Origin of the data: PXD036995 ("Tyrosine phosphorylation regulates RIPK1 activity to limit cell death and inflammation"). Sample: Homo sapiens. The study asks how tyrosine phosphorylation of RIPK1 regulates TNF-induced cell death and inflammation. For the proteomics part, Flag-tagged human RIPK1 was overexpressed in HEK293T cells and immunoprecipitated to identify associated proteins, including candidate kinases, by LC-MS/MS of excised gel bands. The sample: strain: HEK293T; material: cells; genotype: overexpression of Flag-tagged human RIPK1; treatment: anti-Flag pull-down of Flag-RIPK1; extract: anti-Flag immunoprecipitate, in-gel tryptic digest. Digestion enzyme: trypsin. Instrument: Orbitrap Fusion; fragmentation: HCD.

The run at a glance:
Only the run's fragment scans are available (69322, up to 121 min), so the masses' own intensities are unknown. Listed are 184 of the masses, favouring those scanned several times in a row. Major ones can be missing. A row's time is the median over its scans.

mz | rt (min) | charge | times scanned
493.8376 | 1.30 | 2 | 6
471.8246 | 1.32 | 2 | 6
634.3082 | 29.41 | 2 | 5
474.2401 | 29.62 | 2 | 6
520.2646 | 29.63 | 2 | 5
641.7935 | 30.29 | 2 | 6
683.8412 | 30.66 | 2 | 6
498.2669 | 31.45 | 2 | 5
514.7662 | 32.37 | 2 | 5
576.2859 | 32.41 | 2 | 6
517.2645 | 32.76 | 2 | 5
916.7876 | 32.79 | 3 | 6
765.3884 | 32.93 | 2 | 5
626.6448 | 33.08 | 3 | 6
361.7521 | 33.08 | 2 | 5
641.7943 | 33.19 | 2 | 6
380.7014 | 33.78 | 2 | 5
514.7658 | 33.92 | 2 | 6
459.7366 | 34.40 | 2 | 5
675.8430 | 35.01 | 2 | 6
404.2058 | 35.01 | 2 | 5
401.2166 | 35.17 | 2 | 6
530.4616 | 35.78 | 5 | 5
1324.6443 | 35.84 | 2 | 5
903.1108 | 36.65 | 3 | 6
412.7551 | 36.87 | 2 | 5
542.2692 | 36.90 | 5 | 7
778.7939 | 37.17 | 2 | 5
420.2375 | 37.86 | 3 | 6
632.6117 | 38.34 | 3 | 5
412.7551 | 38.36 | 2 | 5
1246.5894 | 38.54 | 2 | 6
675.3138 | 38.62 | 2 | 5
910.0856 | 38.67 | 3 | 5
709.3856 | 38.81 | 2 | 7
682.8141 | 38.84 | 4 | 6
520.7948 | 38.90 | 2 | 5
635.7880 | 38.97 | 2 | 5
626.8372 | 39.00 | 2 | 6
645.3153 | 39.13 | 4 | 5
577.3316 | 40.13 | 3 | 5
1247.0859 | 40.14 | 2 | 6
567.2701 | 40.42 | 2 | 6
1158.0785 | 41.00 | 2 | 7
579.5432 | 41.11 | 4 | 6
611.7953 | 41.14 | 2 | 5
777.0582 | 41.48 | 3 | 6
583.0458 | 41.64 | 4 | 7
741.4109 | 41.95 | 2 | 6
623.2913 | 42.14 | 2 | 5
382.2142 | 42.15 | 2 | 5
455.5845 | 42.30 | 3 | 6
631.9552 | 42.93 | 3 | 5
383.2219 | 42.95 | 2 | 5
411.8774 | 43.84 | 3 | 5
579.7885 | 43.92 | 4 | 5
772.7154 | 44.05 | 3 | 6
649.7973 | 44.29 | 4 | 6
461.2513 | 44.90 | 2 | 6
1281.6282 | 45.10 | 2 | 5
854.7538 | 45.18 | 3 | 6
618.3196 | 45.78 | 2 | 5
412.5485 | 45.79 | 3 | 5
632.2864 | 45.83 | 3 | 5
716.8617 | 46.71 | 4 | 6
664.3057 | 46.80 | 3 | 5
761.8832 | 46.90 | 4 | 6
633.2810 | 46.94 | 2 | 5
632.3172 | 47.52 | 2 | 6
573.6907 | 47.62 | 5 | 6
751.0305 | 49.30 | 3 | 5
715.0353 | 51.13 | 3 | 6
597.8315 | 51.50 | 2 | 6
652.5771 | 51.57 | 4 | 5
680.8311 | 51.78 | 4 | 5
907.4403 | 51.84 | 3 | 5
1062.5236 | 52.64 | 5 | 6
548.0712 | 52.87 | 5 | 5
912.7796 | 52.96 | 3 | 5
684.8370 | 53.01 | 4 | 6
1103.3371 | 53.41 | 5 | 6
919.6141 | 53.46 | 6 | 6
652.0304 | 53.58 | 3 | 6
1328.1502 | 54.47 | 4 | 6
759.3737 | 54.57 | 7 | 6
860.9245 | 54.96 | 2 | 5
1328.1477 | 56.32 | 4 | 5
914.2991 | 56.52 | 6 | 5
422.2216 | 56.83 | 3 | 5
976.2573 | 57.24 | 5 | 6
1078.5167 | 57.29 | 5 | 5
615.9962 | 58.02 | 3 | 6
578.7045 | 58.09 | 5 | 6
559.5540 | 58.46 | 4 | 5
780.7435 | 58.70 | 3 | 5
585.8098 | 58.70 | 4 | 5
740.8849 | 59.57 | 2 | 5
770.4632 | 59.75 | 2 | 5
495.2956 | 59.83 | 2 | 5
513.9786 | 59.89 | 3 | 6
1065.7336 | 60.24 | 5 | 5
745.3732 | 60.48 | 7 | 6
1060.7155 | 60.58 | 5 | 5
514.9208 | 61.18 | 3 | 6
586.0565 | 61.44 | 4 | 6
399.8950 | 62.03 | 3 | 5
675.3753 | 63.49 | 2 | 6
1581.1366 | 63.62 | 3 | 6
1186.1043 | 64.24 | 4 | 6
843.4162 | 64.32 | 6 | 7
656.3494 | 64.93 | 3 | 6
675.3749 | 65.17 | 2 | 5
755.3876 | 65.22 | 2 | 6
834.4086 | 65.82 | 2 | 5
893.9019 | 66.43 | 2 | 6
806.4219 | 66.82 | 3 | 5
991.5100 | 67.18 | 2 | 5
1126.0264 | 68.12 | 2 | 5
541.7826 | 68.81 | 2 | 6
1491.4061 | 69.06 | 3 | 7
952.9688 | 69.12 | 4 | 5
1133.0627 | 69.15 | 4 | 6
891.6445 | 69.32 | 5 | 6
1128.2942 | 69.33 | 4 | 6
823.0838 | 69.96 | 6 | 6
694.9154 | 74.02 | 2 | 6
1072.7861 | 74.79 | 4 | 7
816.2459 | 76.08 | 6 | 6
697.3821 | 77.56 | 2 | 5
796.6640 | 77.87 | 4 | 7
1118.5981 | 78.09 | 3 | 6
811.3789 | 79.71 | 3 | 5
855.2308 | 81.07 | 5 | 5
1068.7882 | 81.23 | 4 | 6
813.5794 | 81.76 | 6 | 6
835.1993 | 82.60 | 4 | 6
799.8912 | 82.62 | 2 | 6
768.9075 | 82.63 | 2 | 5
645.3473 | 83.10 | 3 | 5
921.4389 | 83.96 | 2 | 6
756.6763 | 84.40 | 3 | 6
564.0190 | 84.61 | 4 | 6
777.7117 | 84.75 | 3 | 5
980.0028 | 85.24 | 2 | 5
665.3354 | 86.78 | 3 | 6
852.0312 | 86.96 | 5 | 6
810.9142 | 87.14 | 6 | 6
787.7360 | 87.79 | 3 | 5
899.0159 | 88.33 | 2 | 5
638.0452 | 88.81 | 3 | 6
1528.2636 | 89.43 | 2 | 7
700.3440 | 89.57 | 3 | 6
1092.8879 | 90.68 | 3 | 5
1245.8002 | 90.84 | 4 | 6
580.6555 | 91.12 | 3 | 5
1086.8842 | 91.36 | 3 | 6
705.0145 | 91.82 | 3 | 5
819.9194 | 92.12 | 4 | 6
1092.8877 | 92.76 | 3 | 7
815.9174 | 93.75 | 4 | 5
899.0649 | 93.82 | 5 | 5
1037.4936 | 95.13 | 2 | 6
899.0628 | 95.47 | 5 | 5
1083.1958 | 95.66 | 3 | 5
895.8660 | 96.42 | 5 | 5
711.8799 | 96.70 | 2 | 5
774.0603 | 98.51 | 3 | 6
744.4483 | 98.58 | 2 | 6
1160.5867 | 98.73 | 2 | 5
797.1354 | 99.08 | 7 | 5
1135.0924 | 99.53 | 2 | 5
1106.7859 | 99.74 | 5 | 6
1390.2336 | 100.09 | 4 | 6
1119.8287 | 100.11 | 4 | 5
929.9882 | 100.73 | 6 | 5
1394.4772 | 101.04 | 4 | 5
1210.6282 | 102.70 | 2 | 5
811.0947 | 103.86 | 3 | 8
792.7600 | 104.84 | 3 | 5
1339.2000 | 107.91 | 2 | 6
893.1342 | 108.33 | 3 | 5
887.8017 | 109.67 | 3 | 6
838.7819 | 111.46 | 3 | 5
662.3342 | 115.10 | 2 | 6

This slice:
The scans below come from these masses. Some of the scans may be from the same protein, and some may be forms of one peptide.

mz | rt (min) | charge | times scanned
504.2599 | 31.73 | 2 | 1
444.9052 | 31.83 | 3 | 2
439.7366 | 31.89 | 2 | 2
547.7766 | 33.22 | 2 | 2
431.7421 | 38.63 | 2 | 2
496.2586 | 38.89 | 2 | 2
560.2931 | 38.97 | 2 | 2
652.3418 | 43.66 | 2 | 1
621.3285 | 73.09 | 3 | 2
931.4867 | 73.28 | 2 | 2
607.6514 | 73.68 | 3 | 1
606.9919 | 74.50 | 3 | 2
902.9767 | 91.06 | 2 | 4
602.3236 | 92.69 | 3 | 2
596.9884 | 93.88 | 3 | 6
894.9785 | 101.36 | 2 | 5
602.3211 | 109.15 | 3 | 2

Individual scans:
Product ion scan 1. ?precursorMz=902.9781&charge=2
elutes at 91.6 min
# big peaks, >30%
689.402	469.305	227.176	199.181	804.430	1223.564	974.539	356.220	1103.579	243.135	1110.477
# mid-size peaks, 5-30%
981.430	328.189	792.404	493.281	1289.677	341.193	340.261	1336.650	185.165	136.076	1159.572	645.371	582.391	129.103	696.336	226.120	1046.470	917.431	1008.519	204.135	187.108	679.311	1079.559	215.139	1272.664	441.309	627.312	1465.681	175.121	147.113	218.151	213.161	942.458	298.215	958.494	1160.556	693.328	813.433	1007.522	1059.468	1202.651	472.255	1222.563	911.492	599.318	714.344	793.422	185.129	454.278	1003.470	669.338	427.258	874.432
Assigned peaks:
147.11,y1
204.14,y2
341.19,y3
454.28,y4
981.43,y8
1110.48,y9
1223.56,y10
1336.65,y11
1465.68,y12
227.18,b2
340.26,b3
469.31,b4
582.39,b5
129.10,y1-H2O
187.11,y2-NH3
917.43,y8-CH4SO
792.40,b13-H2O++
199.18,a2
441.31,a4
356.22,int(ILE)
136.08,Imm-Y
Putative peptide: IILEIIEGM[Oxidation]C[Carbamidomethyl]YLHGK, confident
Protein: Receptor-interacting serine/threonine-protein kinase 1 (RIPK1, Q13546)
Apparently also in the isolation window: VIDVFAM[Oxidation]PQSGTGVSVEAVDPVFQAK (3+), giving b2 213.16, y2 218.15, b3 328.19, b4 427.26, y4 493.28, y6 689.40, y7 804.43, y9 974.54, y10 1103.58, y11 1202.65, y12 1289.68

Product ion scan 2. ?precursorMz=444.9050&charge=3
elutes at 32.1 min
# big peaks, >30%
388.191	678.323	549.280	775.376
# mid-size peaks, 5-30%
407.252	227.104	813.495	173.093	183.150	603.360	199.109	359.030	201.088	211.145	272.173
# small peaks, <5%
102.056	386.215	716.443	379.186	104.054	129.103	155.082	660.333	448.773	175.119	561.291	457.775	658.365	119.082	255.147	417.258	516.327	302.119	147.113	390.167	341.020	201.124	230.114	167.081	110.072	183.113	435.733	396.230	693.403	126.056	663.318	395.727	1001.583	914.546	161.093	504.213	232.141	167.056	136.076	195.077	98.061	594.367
Assigned peaks:
175.12,y1
232.14,y2
417.26,y3
516.33,y4
603.36,y5
716.44,y6
813.50,y7
407.25,y7++
914.55,y8
457.78,y8++
1001.58,y9
201.09,b2
448.77,y8-H2O++
173.09,a2
102.06,Imm-E
104.05,Imm-M
Putative peptide: AEMSTPLSVK[Carbamidomethyl]GR, fairly confident
Protein: Receptor-interacting serine/threonine-protein kinase 1 (RIPK1, Q13546)

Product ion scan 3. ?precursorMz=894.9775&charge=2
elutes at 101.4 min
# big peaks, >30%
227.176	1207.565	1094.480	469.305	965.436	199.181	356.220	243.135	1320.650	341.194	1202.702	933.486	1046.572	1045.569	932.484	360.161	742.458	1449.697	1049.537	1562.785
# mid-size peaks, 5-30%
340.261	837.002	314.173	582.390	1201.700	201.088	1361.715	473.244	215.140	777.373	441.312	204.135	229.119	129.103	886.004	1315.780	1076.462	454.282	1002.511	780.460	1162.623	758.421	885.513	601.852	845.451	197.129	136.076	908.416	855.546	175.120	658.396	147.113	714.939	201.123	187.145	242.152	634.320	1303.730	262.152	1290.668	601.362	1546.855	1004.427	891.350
Against scan 1, this peptide measures about 16.00 Da lighter. Shared peaks include that scan's b2, b3, b4, b5, y1, y2, y3 and y4. Moved by the same mass: scan 1's y8 to 965.44, y9 to 1094.48, y10 to 1207.57, y11 to 1320.65, y12 to 1449.70.
Assigned peaks:
147.11,y1
204.14,y2
341.19,y3
454.28,y4
777.37,y6
908.42,y7
965.44,y8
1094.48,y9
1207.57,y10
1320.65,y11
1449.70,y12
1562.79,y13
227.18,b2
340.26,b3
469.31,b4
582.39,b5
129.10,y1-H2O
1076.46,y9-H2O
199.18,a2
441.31,a4
215.14,int(LE-CO)
243.14,int(LE)
356.22,int(ILE)
136.08,Imm-Y
Putative peptide: IILEIIEGMC[Carbamidomethyl]YLHGK, confident
Protein: Receptor-interacting serine/threonine-protein kinase 1 (RIPK1, Q13546)

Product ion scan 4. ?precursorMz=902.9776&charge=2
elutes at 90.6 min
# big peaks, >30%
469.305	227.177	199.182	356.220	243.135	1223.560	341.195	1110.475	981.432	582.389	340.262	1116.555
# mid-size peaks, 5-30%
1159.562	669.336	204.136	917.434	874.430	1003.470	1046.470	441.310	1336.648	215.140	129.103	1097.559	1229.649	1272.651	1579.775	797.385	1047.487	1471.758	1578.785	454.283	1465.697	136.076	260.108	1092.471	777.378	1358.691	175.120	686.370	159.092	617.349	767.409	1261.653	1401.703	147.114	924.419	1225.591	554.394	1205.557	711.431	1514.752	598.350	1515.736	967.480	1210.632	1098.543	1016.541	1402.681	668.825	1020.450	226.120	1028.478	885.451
The same precursor as scan 1. Recurring here: that scan's y2, y3, y4, y8, y9, y10, y11 and y12.
Assigned peaks:
147.11,y1
204.14,y2
341.20,y3
454.28,y4
617.35,y5
777.38,y6
924.42,y7
981.43,y8
1110.48,y9
1223.56,y10
1336.65,y11
668.83,y11++
1465.70,y12
1578.79,y13
227.18,b2
340.26,b3
469.31,b4
582.39,b5
129.10,y1-H2O
917.43,y8-CH4SO
1092.47,y9-H2O
1159.56,y10-CH4SO
1205.56,y10-H2O
1272.65,y11-CH4SO
199.18,a2
441.31,a4
554.39,a5
215.14,int(LE-CO)
243.14,int(LE)
356.22,int(ILE)
136.08,Imm-Y
1579.78,y13 isotope
Putative peptide: IILEIIEGM[Oxidation]C[Carbamidomethyl]YLHGK, confident
Protein: Receptor-interacting serine/threonine-protein kinase 1 (RIPK1, Q13546)

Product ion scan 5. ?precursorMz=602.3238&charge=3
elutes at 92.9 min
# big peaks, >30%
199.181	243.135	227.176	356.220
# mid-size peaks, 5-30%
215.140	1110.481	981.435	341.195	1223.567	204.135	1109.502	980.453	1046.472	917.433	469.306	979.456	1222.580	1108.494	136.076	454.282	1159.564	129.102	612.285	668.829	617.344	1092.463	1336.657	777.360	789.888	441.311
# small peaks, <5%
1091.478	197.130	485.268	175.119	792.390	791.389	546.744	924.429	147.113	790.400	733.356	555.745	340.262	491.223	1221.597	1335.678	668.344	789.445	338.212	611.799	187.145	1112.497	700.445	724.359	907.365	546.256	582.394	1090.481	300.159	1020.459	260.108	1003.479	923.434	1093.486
The same neutral mass as scan 1, in a different charge state. The peaks in common include that scan's y1, y2, y3, y4, y8, y9, y10 and y11.
Assigned peaks:
147.11,y1
204.14,y2
341.20,y3
454.28,y4
617.34,y5
924.43,y7
981.44,y8
491.22,y8++
1110.48,y9
555.75,y9++
1223.57,y10
612.29,y10++
1336.66,y11
668.83,y11++
733.36,y12++
789.89,y13++
227.18,b2
340.26,b3
469.31,b4
582.39,b5
129.10,y1-H2O
917.43,y8-CH4SO
1092.46,y9-H2O
546.74,y9-H2O++
1159.56,y10-CH4SO
199.18,a2
441.31,a4
215.14,int(LE-CO)
243.14,int(LE)
300.16,int(IEG)
338.21,int(ILE-H2O)
356.22,int(ILE)
485.27,int(EIIE)
136.08,Imm-Y
Putative peptide: IILEIIEGM[Oxidation]C[Carbamidomethyl]YLHGK, fairly confident
Protein: Receptor-interacting serine/threonine-protein kinase 1 (RIPK1, Q13546)

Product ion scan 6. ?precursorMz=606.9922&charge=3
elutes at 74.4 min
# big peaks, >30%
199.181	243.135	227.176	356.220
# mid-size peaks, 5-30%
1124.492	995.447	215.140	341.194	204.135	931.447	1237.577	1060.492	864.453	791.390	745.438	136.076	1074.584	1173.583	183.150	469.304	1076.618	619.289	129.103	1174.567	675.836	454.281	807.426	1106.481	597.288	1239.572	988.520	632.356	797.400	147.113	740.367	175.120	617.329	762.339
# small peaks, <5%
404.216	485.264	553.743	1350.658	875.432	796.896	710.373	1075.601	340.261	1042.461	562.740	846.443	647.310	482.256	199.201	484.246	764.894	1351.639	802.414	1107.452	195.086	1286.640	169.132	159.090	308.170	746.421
Compared with scan 5, this peptide measures about 14.01 Da heavier. Recurring here: that scan's b2, b3, b4, y1, y2, y3 and y4. Moved by the same mass, divided by the ion's charge: scan 5's y8 to 995.45, y9 to 1124.49, y10 to 1237.58, y10++ to 619.29, y11 to 1350.66.
Assigned peaks:
147.11,y1
204.14,y2
341.19,y3
454.28,y4
791.39,y6
995.45,y8
1124.49,y9
1237.58,y10
619.29,y10++
1350.66,y11
675.84,y11++
796.90,y13++
227.18,b2
340.26,b3
469.30,b4
129.10,y1-H2O
931.45,y8-CH4SO
1060.49,y9-CH4SO
1106.48,y9-H2O
1107.45,y9-NH3
553.74,y9-H2O++
1173.58,y10-CH4SO
764.89,y13-CH4SO++
199.18,a2
195.09,int(HG)
215.14,int(LE-CO)
243.14,int(LE)
356.22,int(ILE)
485.26,int(EIIE)
136.08,Imm-Y
797.40,y13++ isotope
Putative peptide: IILEIIEGM[Oxidation]C[Propionamide]YLHGK, leaning
Protein: Receptor-interacting serine/threonine-protein kinase 1 (RIPK1, Q13546), if the peptide is right

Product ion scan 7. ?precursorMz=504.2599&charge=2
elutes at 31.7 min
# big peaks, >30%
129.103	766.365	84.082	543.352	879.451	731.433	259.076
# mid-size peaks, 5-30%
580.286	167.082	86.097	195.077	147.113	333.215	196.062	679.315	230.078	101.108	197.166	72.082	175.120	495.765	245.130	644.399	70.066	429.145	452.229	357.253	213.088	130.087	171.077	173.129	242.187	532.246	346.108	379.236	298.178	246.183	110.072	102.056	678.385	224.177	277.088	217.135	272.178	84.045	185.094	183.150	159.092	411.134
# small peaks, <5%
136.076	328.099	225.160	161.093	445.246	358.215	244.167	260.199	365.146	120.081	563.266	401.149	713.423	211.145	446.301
Assigned peaks:
147.11,y1
246.18,y2
333.22,y3
446.30,y4
543.35,y5
272.18,y5++
644.40,y6
731.43,y7
277.09,b2
129.10,y1-H2O
130.09,y1-NH3
713.42,y7-H2O
213.09,b2-CH4SO
259.08,b2-H2O
346.11,b3-H2O
102.06,a1
298.18,int(PLS)
70.07,Imm-P
72.08,Imm-V
84.05,Imm-E-H2O
84.08,Imm-K-NH3
86.10,Imm-L/I
101.11,Imm-K
Putative peptide: EM[Oxidation]STPLSVK, confident
Protein: Receptor-interacting serine/threonine-protein kinase 1 (RIPK1, Q13546)

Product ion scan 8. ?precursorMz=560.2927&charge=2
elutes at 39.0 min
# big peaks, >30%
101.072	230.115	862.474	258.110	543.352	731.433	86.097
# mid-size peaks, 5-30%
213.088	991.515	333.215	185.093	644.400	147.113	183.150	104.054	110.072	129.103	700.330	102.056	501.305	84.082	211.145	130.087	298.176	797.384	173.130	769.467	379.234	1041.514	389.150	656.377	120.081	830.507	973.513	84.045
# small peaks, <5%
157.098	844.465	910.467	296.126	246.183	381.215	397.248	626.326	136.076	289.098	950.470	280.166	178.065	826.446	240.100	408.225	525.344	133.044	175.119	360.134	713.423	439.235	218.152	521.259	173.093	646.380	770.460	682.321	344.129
Against scan 7, the neutral mass is about 112.07 Da heavier. Recurring here: that scan's y1, y2, y3, y5, y6 and y7. Shifted by that mass: that scan's b2 to 389.15 (b3 here).
Assigned peaks:
147.11,y1
246.18,y2
333.22,y3
543.35,y5
644.40,y6
731.43,y7
862.47,y8
991.52,y9
258.11,b2
389.15,b3
129.10,y1-H2O
130.09,y1-NH3
525.34,y5-H2O
713.42,y7-H2O
844.47,y8-H2O
973.51,y9-H2O
240.10,b2-H2O
101.07,a1
230.12,a2
183.15,int(PL-CO)
211.15,int(PL)
280.17,int(PLS-H2O)
298.18,int(PLS)
397.25,int(PLSV)
84.05,Imm-E-H2O
84.08,Imm-K-NH3
86.10,Imm-L/I
102.06,Imm-E
104.05,Imm-M
Putative peptide: [Carbamidomethyl]-AEMSTPLSVK, leaning
Protein: Receptor-interacting serine/threonine-protein kinase 1 (RIPK1, Q13546), if the peptide is right

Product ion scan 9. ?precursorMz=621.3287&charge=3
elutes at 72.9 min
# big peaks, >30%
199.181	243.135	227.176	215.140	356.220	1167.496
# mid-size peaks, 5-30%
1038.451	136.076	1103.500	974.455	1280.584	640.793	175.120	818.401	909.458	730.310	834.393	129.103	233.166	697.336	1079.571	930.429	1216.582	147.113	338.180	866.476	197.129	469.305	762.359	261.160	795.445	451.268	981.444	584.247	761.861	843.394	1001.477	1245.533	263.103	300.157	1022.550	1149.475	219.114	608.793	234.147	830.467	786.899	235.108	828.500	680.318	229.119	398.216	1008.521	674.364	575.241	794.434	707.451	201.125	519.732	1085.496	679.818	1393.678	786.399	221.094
Against scan 5, the neutral mass is about 57.01 Da heavier. Recurring here: that scan's b2, b4 and y1. Moved by the same mass, divided by the ion's charge: that scan's y3 to 398.22, y5 to 674.36, y8 to 1038.45, y8++ to 519.73, y9 to 1167.50.
Assigned peaks:
147.11,y1
398.22,y3
674.36,y5
834.39,y6
1038.45,y8
519.73,y8++
1167.50,y9
584.25,y9++
1280.58,y10
640.79,y10++
1393.68,y11
697.34,y11++
761.86,y12++
818.40,y13++
227.18,b2
469.31,b4
129.10,y1-H2O
974.46,y8-CH4SO
1103.50,y9-CH4SO
1149.48,y9-H2O
575.24,y9-H2O++
1216.58,y10-CH4SO
608.79,y10-CH4SO++
786.40,y13-CH4SO++
199.18,a2
215.14,int(LE-CO)
243.14,int(LE)
300.16,int(IEG)
356.22,int(ILE)
136.08,Imm-Y
762.36,y12++ isotope
786.90,y13-CH4SO++ isotope
Putative peptide: IILEIIEGM[Oxidation]C[Carbamidomethyl]YLH[Carbamidomethyl]GK, leaning
Protein: Receptor-interacting serine/threonine-protein kinase 1 (RIPK1, Q13546), if the peptide is right

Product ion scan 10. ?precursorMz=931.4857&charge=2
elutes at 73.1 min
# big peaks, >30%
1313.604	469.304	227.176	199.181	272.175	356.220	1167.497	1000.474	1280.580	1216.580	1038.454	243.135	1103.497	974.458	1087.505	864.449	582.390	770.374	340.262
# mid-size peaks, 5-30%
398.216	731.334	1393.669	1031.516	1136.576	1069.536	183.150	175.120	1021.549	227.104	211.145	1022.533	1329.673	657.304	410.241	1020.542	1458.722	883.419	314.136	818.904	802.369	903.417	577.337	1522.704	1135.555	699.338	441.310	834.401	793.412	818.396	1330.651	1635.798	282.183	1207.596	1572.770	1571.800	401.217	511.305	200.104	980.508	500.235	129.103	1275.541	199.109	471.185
Against scan 5, this peptide measures about 57.01 Da heavier. The peaks in common include scan 5's b2, b3, b4 and b5. Shifted by that mass, divided by the ion's charge: that scan's y8 to 1038.45, y9 to 1167.50, y10 to 1280.58, y11 to 1393.67, y13++ to 818.40.
Assigned peaks:
398.22,y3
511.31,y4
834.40,y6
1038.45,y8
1167.50,y9
1280.58,y10
1393.67,y11
1522.70,y12
1635.80,y13
818.40,y13++
227.18,b2
340.26,b3
469.30,b4
582.39,b5
129.10,y1-H2O
974.46,y8-CH4SO
1103.50,y9-CH4SO
1216.58,y10-CH4SO
1329.67,y11-CH4SO
1571.80,y13-CH4SO
199.18,a2
441.31,a4
356.22,int(ILE)
818.90,y13++ isotope
Putative peptide: IILEIIEGM[Oxidation]C[Carbamidomethyl]YLH[Carbamidomethyl]GK, leaning
Protein: Receptor-interacting serine/threonine-protein kinase 1 (RIPK1, Q13546), if the peptide is right

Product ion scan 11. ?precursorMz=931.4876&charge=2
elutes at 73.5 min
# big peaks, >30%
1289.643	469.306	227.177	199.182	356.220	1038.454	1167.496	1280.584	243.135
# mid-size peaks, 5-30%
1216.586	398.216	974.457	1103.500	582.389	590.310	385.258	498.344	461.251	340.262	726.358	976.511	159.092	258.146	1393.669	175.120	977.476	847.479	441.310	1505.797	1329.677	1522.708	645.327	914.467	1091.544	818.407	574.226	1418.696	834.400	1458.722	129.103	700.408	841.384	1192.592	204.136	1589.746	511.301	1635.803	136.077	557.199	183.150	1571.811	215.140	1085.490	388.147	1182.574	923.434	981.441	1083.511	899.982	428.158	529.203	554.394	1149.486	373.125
Compared with scan 5, the neutral mass is about 57.01 Da heavier. Shared peaks include that scan's b2, b3, b4, b5 and y2. Shifted by that mass: that scan's y3 to 398.22, y4 to 511.30, y7 to 981.44, y8 to 1038.45, y9 to 1167.50.
Assigned peaks:
204.14,y2
398.22,y3
511.30,y4
834.40,y6
981.44,y7
1038.45,y8
1167.50,y9
1280.58,y10
1393.67,y11
1522.71,y12
1635.80,y13
818.41,y13++
227.18,b2
340.26,b3
469.31,b4
582.39,b5
129.10,y1-H2O
974.46,y8-CH4SO
1103.50,y9-CH4SO
1149.49,y9-H2O
1216.59,y10-CH4SO
1329.68,y11-CH4SO
1458.72,y12-CH4SO
199.18,a2
441.31,a4
554.39,a5
356.22,int(ILE)
136.08,Imm-Y
Putative peptide: IILEIIEGM[Oxidation]C[Carbamidomethyl]YLH[Carbamidomethyl]GK, leaning
Protein: Receptor-interacting serine/threonine-protein kinase 1 (RIPK1, Q13546), if the peptide is right

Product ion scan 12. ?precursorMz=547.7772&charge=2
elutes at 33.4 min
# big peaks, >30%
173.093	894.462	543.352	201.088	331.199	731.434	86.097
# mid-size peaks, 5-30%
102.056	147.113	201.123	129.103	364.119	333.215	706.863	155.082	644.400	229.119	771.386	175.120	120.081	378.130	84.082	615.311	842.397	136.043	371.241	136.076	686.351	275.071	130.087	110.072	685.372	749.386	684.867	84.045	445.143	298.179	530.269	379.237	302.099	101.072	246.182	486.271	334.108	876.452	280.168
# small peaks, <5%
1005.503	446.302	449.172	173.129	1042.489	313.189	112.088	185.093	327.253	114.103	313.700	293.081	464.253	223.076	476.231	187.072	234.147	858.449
Against scan 7, this peptide measures about 87.03 Da heavier. The peaks in common include scan 7's y1, y2, y3, y4, y5, y6 and y7. Shifted by that mass: that scan's b2 to 364.12 (b3 here).
Assigned peaks:
147.11,y1
246.18,y2
333.22,y3
446.30,y4
543.35,y5
644.40,y6
731.43,y7
894.46,y8
201.09,b2
364.12,b3
129.10,y1-H2O
130.09,y1-NH3
313.70,y6-H2O++
876.45,y8-H2O
1005.50,y9-H2O
173.09,a2
173.13,int(LS-CO)
201.12,int(LS)
275.07,int(EM[Dioxidation]-H2O)
280.17,int(PLS-H2O)
293.08,int(EM[Dioxidation])
298.18,int(PLS)
449.17,int(M[Dioxidation]STP)
84.05,Imm-E-H2O
84.08,Imm-K-NH3
86.10,Imm-L/I
102.06,Imm-E
Putative peptide: AEM[Dioxidation]STPLSVK, fairly confident
Protein: Receptor-interacting serine/threonine-protein kinase 1 (RIPK1, Q13546)

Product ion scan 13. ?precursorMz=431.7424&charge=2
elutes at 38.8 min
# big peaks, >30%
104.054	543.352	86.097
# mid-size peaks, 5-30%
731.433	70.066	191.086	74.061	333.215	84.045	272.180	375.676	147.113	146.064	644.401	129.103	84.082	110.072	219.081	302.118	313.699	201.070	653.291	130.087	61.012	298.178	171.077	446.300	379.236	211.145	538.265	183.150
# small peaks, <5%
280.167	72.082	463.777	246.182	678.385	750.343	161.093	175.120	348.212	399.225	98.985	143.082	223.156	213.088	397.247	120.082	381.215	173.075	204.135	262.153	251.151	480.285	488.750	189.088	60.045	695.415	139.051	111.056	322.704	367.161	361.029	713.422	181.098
Compared with scan 7, the neutral mass is about 145.04 Da lighter. Shared peaks include that scan's y1, y2, y3, y4, y5, y5++, y6 and y7.
Assigned peaks:
147.11,y1
246.18,y2
333.22,y3
446.30,y4
543.35,y5
272.18,y5++
644.40,y6
322.70,y6++
731.43,y7
219.08,b2
129.10,y1-H2O
130.09,y1-NH3
313.70,y6-H2O++
713.42,y7-H2O
201.07,b2-H2O
302.12,b3-H2O
191.09,a2
161.09,int(ST-CO)
171.08,int(ST-H2O)
183.15,int(PL-CO)
189.09,int(ST)
211.15,int(PL)
280.17,int(PLS-H2O)
298.18,int(PLS)
397.25,int(PLSV)
399.23,int(STPL)
60.05,Imm-S
70.07,Imm-P
72.08,Imm-V
74.06,Imm-T
84.08,Imm-K-NH3
86.10,Imm-L/I
104.05,Imm-M
Putative peptide: MSTPLSVK, confident
Protein: Receptor-interacting serine/threonine-protein kinase 1 (RIPK1, Q13546)

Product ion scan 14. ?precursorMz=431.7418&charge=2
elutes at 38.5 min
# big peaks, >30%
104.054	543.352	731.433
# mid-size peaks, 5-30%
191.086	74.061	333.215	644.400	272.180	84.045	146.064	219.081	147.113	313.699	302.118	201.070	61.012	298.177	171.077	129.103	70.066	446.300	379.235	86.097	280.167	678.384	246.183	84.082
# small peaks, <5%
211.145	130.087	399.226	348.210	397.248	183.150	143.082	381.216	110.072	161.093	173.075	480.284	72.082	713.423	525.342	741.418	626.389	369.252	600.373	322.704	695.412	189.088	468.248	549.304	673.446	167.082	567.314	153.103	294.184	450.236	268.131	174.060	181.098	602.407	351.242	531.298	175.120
The same precursor as scan 13 and at about the same time. Shared peaks include that scan's y2, y3, y4, y5, y5++, y6, y6++ and y7.
Assigned peaks:
147.11,y1
246.18,y2
333.22,y3
446.30,y4
543.35,y5
272.18,y5++
644.40,y6
322.70,y6++
731.43,y7
219.08,b2
129.10,y1-H2O
130.09,y1-NH3
525.34,y5-H2O
626.39,y6-H2O
313.70,y6-H2O++
713.42,y7-H2O
201.07,b2-H2O
302.12,b3-H2O
191.09,a2
161.09,int(ST-CO)
171.08,int(ST-H2O)
183.15,int(PL-CO)
189.09,int(ST)
211.15,int(PL)
280.17,int(PLS-H2O)
298.18,int(PLS)
397.25,int(PLSV)
399.23,int(STPL)
70.07,Imm-P
72.08,Imm-V
74.06,Imm-T
84.08,Imm-K-NH3
86.10,Imm-L/I
104.05,Imm-M
Putative peptide: MSTPLSVK, confident
Protein: Receptor-interacting serine/threonine-protein kinase 1 (RIPK1, Q13546)

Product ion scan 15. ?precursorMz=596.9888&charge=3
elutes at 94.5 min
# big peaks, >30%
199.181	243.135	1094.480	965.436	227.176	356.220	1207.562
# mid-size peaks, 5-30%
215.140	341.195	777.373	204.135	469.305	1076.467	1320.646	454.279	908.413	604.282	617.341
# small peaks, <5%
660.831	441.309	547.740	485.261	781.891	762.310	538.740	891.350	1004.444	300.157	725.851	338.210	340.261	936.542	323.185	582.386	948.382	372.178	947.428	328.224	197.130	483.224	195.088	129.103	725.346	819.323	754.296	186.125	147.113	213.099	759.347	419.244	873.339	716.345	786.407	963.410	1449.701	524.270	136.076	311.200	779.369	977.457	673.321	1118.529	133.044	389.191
The same neutral mass as scan 3, at another charge, but 7 min earlier. Recurring here: scan 3's y4, y6, y7, y8, y9, y10, y11 and y12.
Assigned peaks:
147.11,y1
204.14,y2
341.20,y3
454.28,y4
617.34,y5
777.37,y6
389.19,y6++
908.41,y7
965.44,y8
483.22,y8++
1094.48,y9
547.74,y9++
1207.56,y10
604.28,y10++
1320.65,y11
660.83,y11++
1449.70,y12
725.35,y12++
781.89,y13++
227.18,b2
340.26,b3
469.31,b4
582.39,b5
129.10,y1-H2O
186.13,y2-H2O
323.19,y3-H2O
1076.47,y9-H2O
538.74,y9-H2O++
716.35,y12-H2O++
199.18,a2
441.31,a4
195.09,int(HG)
215.14,int(LE-CO)
243.14,int(LE)
300.16,int(IEG)
338.21,int(ILE-H2O)
356.22,int(ILE)
485.26,int(EIIE)
133.04,Imm-C(cam)
136.08,Imm-Y
725.85,y12++ isotope
Putative peptide: IILEIIEGMC[Carbamidomethyl]YLHGK, confident
Protein: Receptor-interacting serine/threonine-protein kinase 1 (RIPK1, Q13546)

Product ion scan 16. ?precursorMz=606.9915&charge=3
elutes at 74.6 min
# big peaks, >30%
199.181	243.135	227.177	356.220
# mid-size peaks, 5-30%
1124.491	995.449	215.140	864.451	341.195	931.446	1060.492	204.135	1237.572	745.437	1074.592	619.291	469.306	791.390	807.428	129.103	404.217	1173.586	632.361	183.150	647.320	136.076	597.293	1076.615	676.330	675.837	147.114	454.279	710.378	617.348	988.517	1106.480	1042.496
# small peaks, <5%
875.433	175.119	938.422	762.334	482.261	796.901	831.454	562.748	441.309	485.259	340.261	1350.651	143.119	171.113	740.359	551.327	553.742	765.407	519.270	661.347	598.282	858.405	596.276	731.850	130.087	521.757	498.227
Relative to scan 5, the neutral mass is about 14.00 Da heavier. Shared peaks include that scan's b2, b3, b4, y1, y2, y3, y4 and y5. Shifted by that mass, divided by the ion's charge: that scan's y7 to 938.42, y8 to 995.45, y8++ to 498.23, y9 to 1124.49, y9++ to 562.75.
Assigned peaks:
147.11,y1
204.14,y2
341.20,y3
454.28,y4
617.35,y5
791.39,y6
938.42,y7
995.45,y8
498.23,y8++
1124.49,y9
562.75,y9++
1237.57,y10
619.29,y10++
1350.65,y11
675.84,y11++
740.36,y12++
796.90,y13++
227.18,b2
340.26,b3
469.31,b4
129.10,y1-H2O
130.09,y1-NH3
931.45,y8-CH4SO
1060.49,y9-CH4SO
1106.48,y9-H2O
553.74,y9-H2O++
731.85,y12-NH3++
199.18,a2
441.31,a4
215.14,int(LE-CO)
243.14,int(LE)
356.22,int(ILE)
485.26,int(EIIE)
136.08,Imm-Y
Putative peptide: IILEIIEGM[Oxidation]C[Propionamide]YLHGK, fairly confident
Protein: Receptor-interacting serine/threonine-protein kinase 1 (RIPK1, Q13546)

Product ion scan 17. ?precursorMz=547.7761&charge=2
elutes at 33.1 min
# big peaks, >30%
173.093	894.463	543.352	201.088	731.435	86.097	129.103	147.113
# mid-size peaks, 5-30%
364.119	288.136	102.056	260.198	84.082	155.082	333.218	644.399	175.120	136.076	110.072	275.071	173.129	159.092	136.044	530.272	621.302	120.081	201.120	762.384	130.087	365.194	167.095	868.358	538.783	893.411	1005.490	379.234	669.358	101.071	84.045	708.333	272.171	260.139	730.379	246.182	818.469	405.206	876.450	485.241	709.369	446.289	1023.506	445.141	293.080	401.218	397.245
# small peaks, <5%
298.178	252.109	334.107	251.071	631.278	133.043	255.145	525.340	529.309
Same precursor as scan 12 and at about the same time. The peaks in common include scan 12's b3, y1, y2, y3, y5, y6, y7 and y8.
Assigned peaks:
147.11,y1
246.18,y2
333.22,y3
543.35,y5
644.40,y6
731.44,y7
894.46,y8
1023.51,y9
201.09,b2
364.12,b3
129.10,y1-H2O
130.09,y1-NH3
525.34,y5-H2O
876.45,y8-H2O
1005.49,y9-H2O
173.09,a2
251.07,int(M[Dioxidation]S)
275.07,int(EM[Dioxidation]-H2O)
293.08,int(EM[Dioxidation])
298.18,int(PLS)
397.25,int(PLSV)
84.05,Imm-E-H2O
84.08,Imm-K-NH3
86.10,Imm-L/I
102.06,Imm-E
Putative peptide: AEM[Dioxidation]STPLSVK, fairly confident
Protein: Receptor-interacting serine/threonine-protein kinase 1 (RIPK1, Q13546)

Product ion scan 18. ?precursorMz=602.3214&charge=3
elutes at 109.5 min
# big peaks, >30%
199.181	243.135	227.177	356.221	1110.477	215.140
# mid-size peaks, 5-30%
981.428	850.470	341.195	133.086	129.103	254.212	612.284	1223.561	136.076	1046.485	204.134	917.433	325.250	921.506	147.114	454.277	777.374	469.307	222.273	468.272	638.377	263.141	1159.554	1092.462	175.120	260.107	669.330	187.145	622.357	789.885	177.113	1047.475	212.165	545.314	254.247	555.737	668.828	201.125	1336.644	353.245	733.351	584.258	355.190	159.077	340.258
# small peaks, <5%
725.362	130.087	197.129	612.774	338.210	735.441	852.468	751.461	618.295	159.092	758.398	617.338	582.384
The same neutral mass as scan 1, at another charge, but 18 min later. The peaks in common include scan 1's y1, y2, y3, y4, y8, y9, y10 and y11.
Assigned peaks:
147.11,y1
204.13,y2
341.20,y3
454.28,y4
617.34,y5
777.37,y6
981.43,y8
1110.48,y9
555.74,y9++
1223.56,y10
612.28,y10++
1336.64,y11
668.83,y11++
733.35,y12++
789.89,y13++
227.18,b2
340.26,b3
469.31,b4
582.38,b5
129.10,y1-H2O
130.09,y1-NH3
917.43,y8-CH4SO
1092.46,y9-H2O
1159.55,y10-CH4SO
199.18,a2
215.14,int(LE-CO)
243.14,int(LE)
338.21,int(ILE-H2O)
356.22,int(ILE)
136.08,Imm-Y
669.33,y11++ isotope
Putative peptide: IILEIIEGM[Oxidation]C[Carbamidomethyl]YLHGK, confident
Protein: Receptor-interacting serine/threonine-protein kinase 1 (RIPK1, Q13546)

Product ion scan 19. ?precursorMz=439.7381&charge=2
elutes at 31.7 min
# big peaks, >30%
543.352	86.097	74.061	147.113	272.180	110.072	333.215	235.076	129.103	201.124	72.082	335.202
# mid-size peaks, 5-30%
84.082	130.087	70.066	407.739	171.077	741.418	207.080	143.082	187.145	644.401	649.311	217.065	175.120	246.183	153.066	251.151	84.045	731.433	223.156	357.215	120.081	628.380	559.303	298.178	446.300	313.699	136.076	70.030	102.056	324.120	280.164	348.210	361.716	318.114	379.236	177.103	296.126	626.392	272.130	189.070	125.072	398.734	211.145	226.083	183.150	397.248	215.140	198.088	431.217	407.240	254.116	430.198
Relative to scan 13, this peptide measures about 15.99 Da heavier. Recurring here: that scan's y1, y2, y3, y4, y5, y5++, y6 and y7. Shifted by that mass: that scan's b2 to 235.08.
Assigned peaks:
147.11,y1
246.18,y2
333.22,y3
446.30,y4
543.35,y5
272.18,y5++
644.40,y6
731.43,y7
235.08,b2
129.10,y1-H2O
130.09,y1-NH3
215.14,y4-NH3++
626.39,y6-H2O
313.70,y6-H2O++
357.22,y7-H2O++
171.08,b2-CH4SO
217.07,b2-H2O
318.11,b3-H2O
207.08,a2
407.74,parent-CH4SO++
183.15,int(PL-CO)
201.12,int(LS)
211.15,int(PL)
298.18,int(PLS)
397.25,int(PLSV)
70.07,Imm-P
72.08,Imm-V
74.06,Imm-T
84.08,Imm-K-NH3
86.10,Imm-L/I
Putative peptide: M[Oxidation]STPLSVK, confident
Protein: Receptor-interacting serine/threonine-protein kinase 1 (RIPK1, Q13546)

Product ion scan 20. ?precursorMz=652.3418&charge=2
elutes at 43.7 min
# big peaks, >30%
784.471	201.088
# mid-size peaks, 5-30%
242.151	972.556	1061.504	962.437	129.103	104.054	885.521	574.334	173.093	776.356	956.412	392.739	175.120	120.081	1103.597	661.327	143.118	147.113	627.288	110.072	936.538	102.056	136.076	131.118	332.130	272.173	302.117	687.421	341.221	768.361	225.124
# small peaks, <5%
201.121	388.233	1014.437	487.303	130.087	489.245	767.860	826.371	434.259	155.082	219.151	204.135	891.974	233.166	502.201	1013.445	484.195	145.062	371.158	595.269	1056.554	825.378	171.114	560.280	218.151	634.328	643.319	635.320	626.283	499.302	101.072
Compared with scan 2, the neutral mass is about 29.02 Da lighter. Recurring here: that scan's b2 and y1. Moved by the same mass: scan 2's y3 to 388.23, y4 to 487.30, y5 to 574.33, y6 to 687.42, y7 to 784.47.
Assigned peaks:
175.12,y1
388.23,y3
487.30,y4
574.33,y5
687.42,y6
784.47,y7
392.74,y7++
885.52,y8
972.56,y9
1103.60,y10
201.09,b2
332.13,b3
434.26,y8-H2O++
502.20,b5-H2O
173.09,a2
102.06,Imm-E
104.05,Imm-M
Putative peptide: AEMSTPLSVK[Formyl]GR, fairly confident
Protein: Receptor-interacting serine/threonine-protein kinase 1 (RIPK1, Q13546)

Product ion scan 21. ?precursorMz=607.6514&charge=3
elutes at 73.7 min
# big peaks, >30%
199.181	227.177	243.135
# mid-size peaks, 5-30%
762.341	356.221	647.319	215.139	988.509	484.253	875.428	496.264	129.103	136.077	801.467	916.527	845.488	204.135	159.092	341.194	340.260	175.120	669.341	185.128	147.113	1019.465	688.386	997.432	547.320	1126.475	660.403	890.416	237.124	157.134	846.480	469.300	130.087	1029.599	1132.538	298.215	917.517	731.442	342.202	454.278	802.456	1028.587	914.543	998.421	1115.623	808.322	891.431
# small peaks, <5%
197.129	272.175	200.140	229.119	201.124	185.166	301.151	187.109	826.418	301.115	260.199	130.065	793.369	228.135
Compared with scan 15, this peptide measures about 31.99 Da heavier. Shared peaks include that scan's b2, b3, b4, y1, y2, y3 and y4. Shifted by that mass: scan 15's y8 to 997.43, y9 to 1126.48.
Assigned peaks:
147.11,y1
204.14,y2
341.19,y3
454.28,y4
997.43,y8
1126.48,y9
227.18,b2
340.26,b3
469.30,b4
129.10,y1-H2O
130.09,y1-NH3
187.11,y2-NH3
199.18,a2
356.22,int(ILE)
136.08,Imm-Y
Putative peptide: IILEIIEGM[Dioxidation]C[Carbamidomethyl]YLHGK, fairly confident
Protein: Receptor-interacting serine/threonine-protein kinase 1 (RIPK1, Q13546)

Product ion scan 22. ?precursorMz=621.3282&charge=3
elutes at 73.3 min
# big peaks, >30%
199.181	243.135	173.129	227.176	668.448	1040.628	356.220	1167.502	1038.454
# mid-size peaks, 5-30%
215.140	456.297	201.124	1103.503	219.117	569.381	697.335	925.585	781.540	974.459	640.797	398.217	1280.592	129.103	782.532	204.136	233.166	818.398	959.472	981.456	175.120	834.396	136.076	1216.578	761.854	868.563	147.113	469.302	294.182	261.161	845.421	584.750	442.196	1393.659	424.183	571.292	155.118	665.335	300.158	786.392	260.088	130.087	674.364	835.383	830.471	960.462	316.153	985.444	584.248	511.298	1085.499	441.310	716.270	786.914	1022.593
Compared with scan 5, this peptide measures about 57.01 Da heavier. Shared peaks include scan 5's b2, b4, y1 and y2. Shifted by that mass: that scan's y3 to 398.22, y4 to 511.30, y5 to 674.36, y8 to 1038.45, y9 to 1167.50.
Assigned peaks:
147.11,y1
204.14,y2
398.22,y3
511.30,y4
674.36,y5
834.40,y6
1038.45,y8
1167.50,y9
584.25,y9++
1280.59,y10
640.80,y10++
1393.66,y11
697.34,y11++
761.85,y12++
818.40,y13++
227.18,b2
469.30,b4
129.10,y1-H2O
130.09,y1-NH3
974.46,y8-CH4SO
1103.50,y9-CH4SO
1216.58,y10-CH4SO
665.34,y11-CH4SO++
199.18,a2
441.31,a4
300.16,int(IEG)
356.22,int(ILE)
136.08,Imm-Y
584.75,y9++ isotope
Putative peptide: IILEIIEGM[Oxidation]C[Carbamidomethyl]YLH[Carbamidomethyl]GK, fairly confident
Protein: Receptor-interacting serine/threonine-protein kinase 1 (RIPK1, Q13546)

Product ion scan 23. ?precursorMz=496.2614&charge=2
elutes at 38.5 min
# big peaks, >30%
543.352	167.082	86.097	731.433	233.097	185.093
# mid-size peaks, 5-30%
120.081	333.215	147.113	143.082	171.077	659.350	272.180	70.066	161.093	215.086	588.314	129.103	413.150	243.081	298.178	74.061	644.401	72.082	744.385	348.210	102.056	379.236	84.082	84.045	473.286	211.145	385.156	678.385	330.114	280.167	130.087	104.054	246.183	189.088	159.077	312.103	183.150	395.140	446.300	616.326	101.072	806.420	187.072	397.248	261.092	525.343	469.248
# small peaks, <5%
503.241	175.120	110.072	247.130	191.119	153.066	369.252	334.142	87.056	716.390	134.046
Compared with scan 7, this peptide measures about 16.00 Da lighter. The peaks in common include scan 7's y1, y2, y3, y4, y5, y5++, y6 and y7. Shifted by that mass: scan 7's b2 to 261.09.
Assigned peaks:
147.11,y1
246.18,y2
333.22,y3
446.30,y4
543.35,y5
272.18,y5++
644.40,y6
731.43,y7
261.09,b2
129.10,y1-H2O
130.09,y1-NH3
525.34,y5-H2O
243.08,b2-H2O
330.11,b3-H2O
102.06,a1
233.10,a2
161.09,int(ST-CO)
171.08,int(ST-H2O)
183.15,int(PL-CO)
189.09,int(ST)
211.15,int(PL)
280.17,int(PLS-H2O)
298.18,int(PLS)
397.25,int(PLSV)
70.07,Imm-P
72.08,Imm-V
74.06,Imm-T
84.05,Imm-E-H2O
84.08,Imm-K-NH3
86.10,Imm-L/I
104.05,Imm-M
Putative peptide: EMSTPLSVK, confident
Protein: Receptor-interacting serine/threonine-protein kinase 1 (RIPK1, Q13546)

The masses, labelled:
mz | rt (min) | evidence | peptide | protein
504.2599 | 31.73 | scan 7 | EM[Oxidation]STPLSVK | RIPK1
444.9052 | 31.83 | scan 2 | AEMSTPLSVK[Carbamidomethyl]GR | RIPK1
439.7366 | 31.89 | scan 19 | M[Oxidation]STPLSVK | RIPK1
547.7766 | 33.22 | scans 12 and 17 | AEM[Dioxidation]STPLSVK | RIPK1
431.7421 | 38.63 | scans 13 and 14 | MSTPLSVK | RIPK1
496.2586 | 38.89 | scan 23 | EMSTPLSVK | RIPK1
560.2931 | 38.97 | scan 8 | [Carbamidomethyl]-AEMSTPLSVK (uncertain) | RIPK1, if the peptide is right
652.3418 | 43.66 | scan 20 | AEMSTPLSVK[Formyl]GR | RIPK1
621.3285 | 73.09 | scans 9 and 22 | IILEIIEGM[Oxidation]C[Carbamidomethyl]YLH[Carbamidomethyl]GK | RIPK1
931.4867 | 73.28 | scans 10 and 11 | IILEIIEGM[Oxidation]C[Carbamidomethyl]YLH[Carbamidomethyl]GK (uncertain) | RIPK1, if the peptide is right
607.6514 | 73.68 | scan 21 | IILEIIEGM[Dioxidation]C[Carbamidomethyl]YLHGK | RIPK1
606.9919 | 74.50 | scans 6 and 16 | IILEIIEGM[Oxidation]C[Propionamide]YLHGK | RIPK1
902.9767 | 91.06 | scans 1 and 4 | IILEIIEGM[Oxidation]C[Carbamidomethyl]YLHGK | RIPK1
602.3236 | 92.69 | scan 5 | IILEIIEGM[Oxidation]C[Carbamidomethyl]YLHGK | RIPK1
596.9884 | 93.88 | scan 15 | IILEIIEGMC[Carbamidomethyl]YLHGK | RIPK1
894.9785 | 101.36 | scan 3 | IILEIIEGMC[Carbamidomethyl]YLHGK | RIPK1
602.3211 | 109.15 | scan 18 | IILEIIEGM[Oxidation]C[Carbamidomethyl]YLHGK | RIPK1

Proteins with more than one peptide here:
- Scans 1, 2, 3, 4, 5, 7, 12, 13, 14, 15, 16, 17, 18, 19, 20, 21, 22 and 23: 5 peptides of Receptor-interacting serine/threonine-protein kinase 1 (RIPK1, Q13546). These scans cover residues 106-132 of its 671 residues. Scans 6, 8, 9, 10 and 11 may belong here too.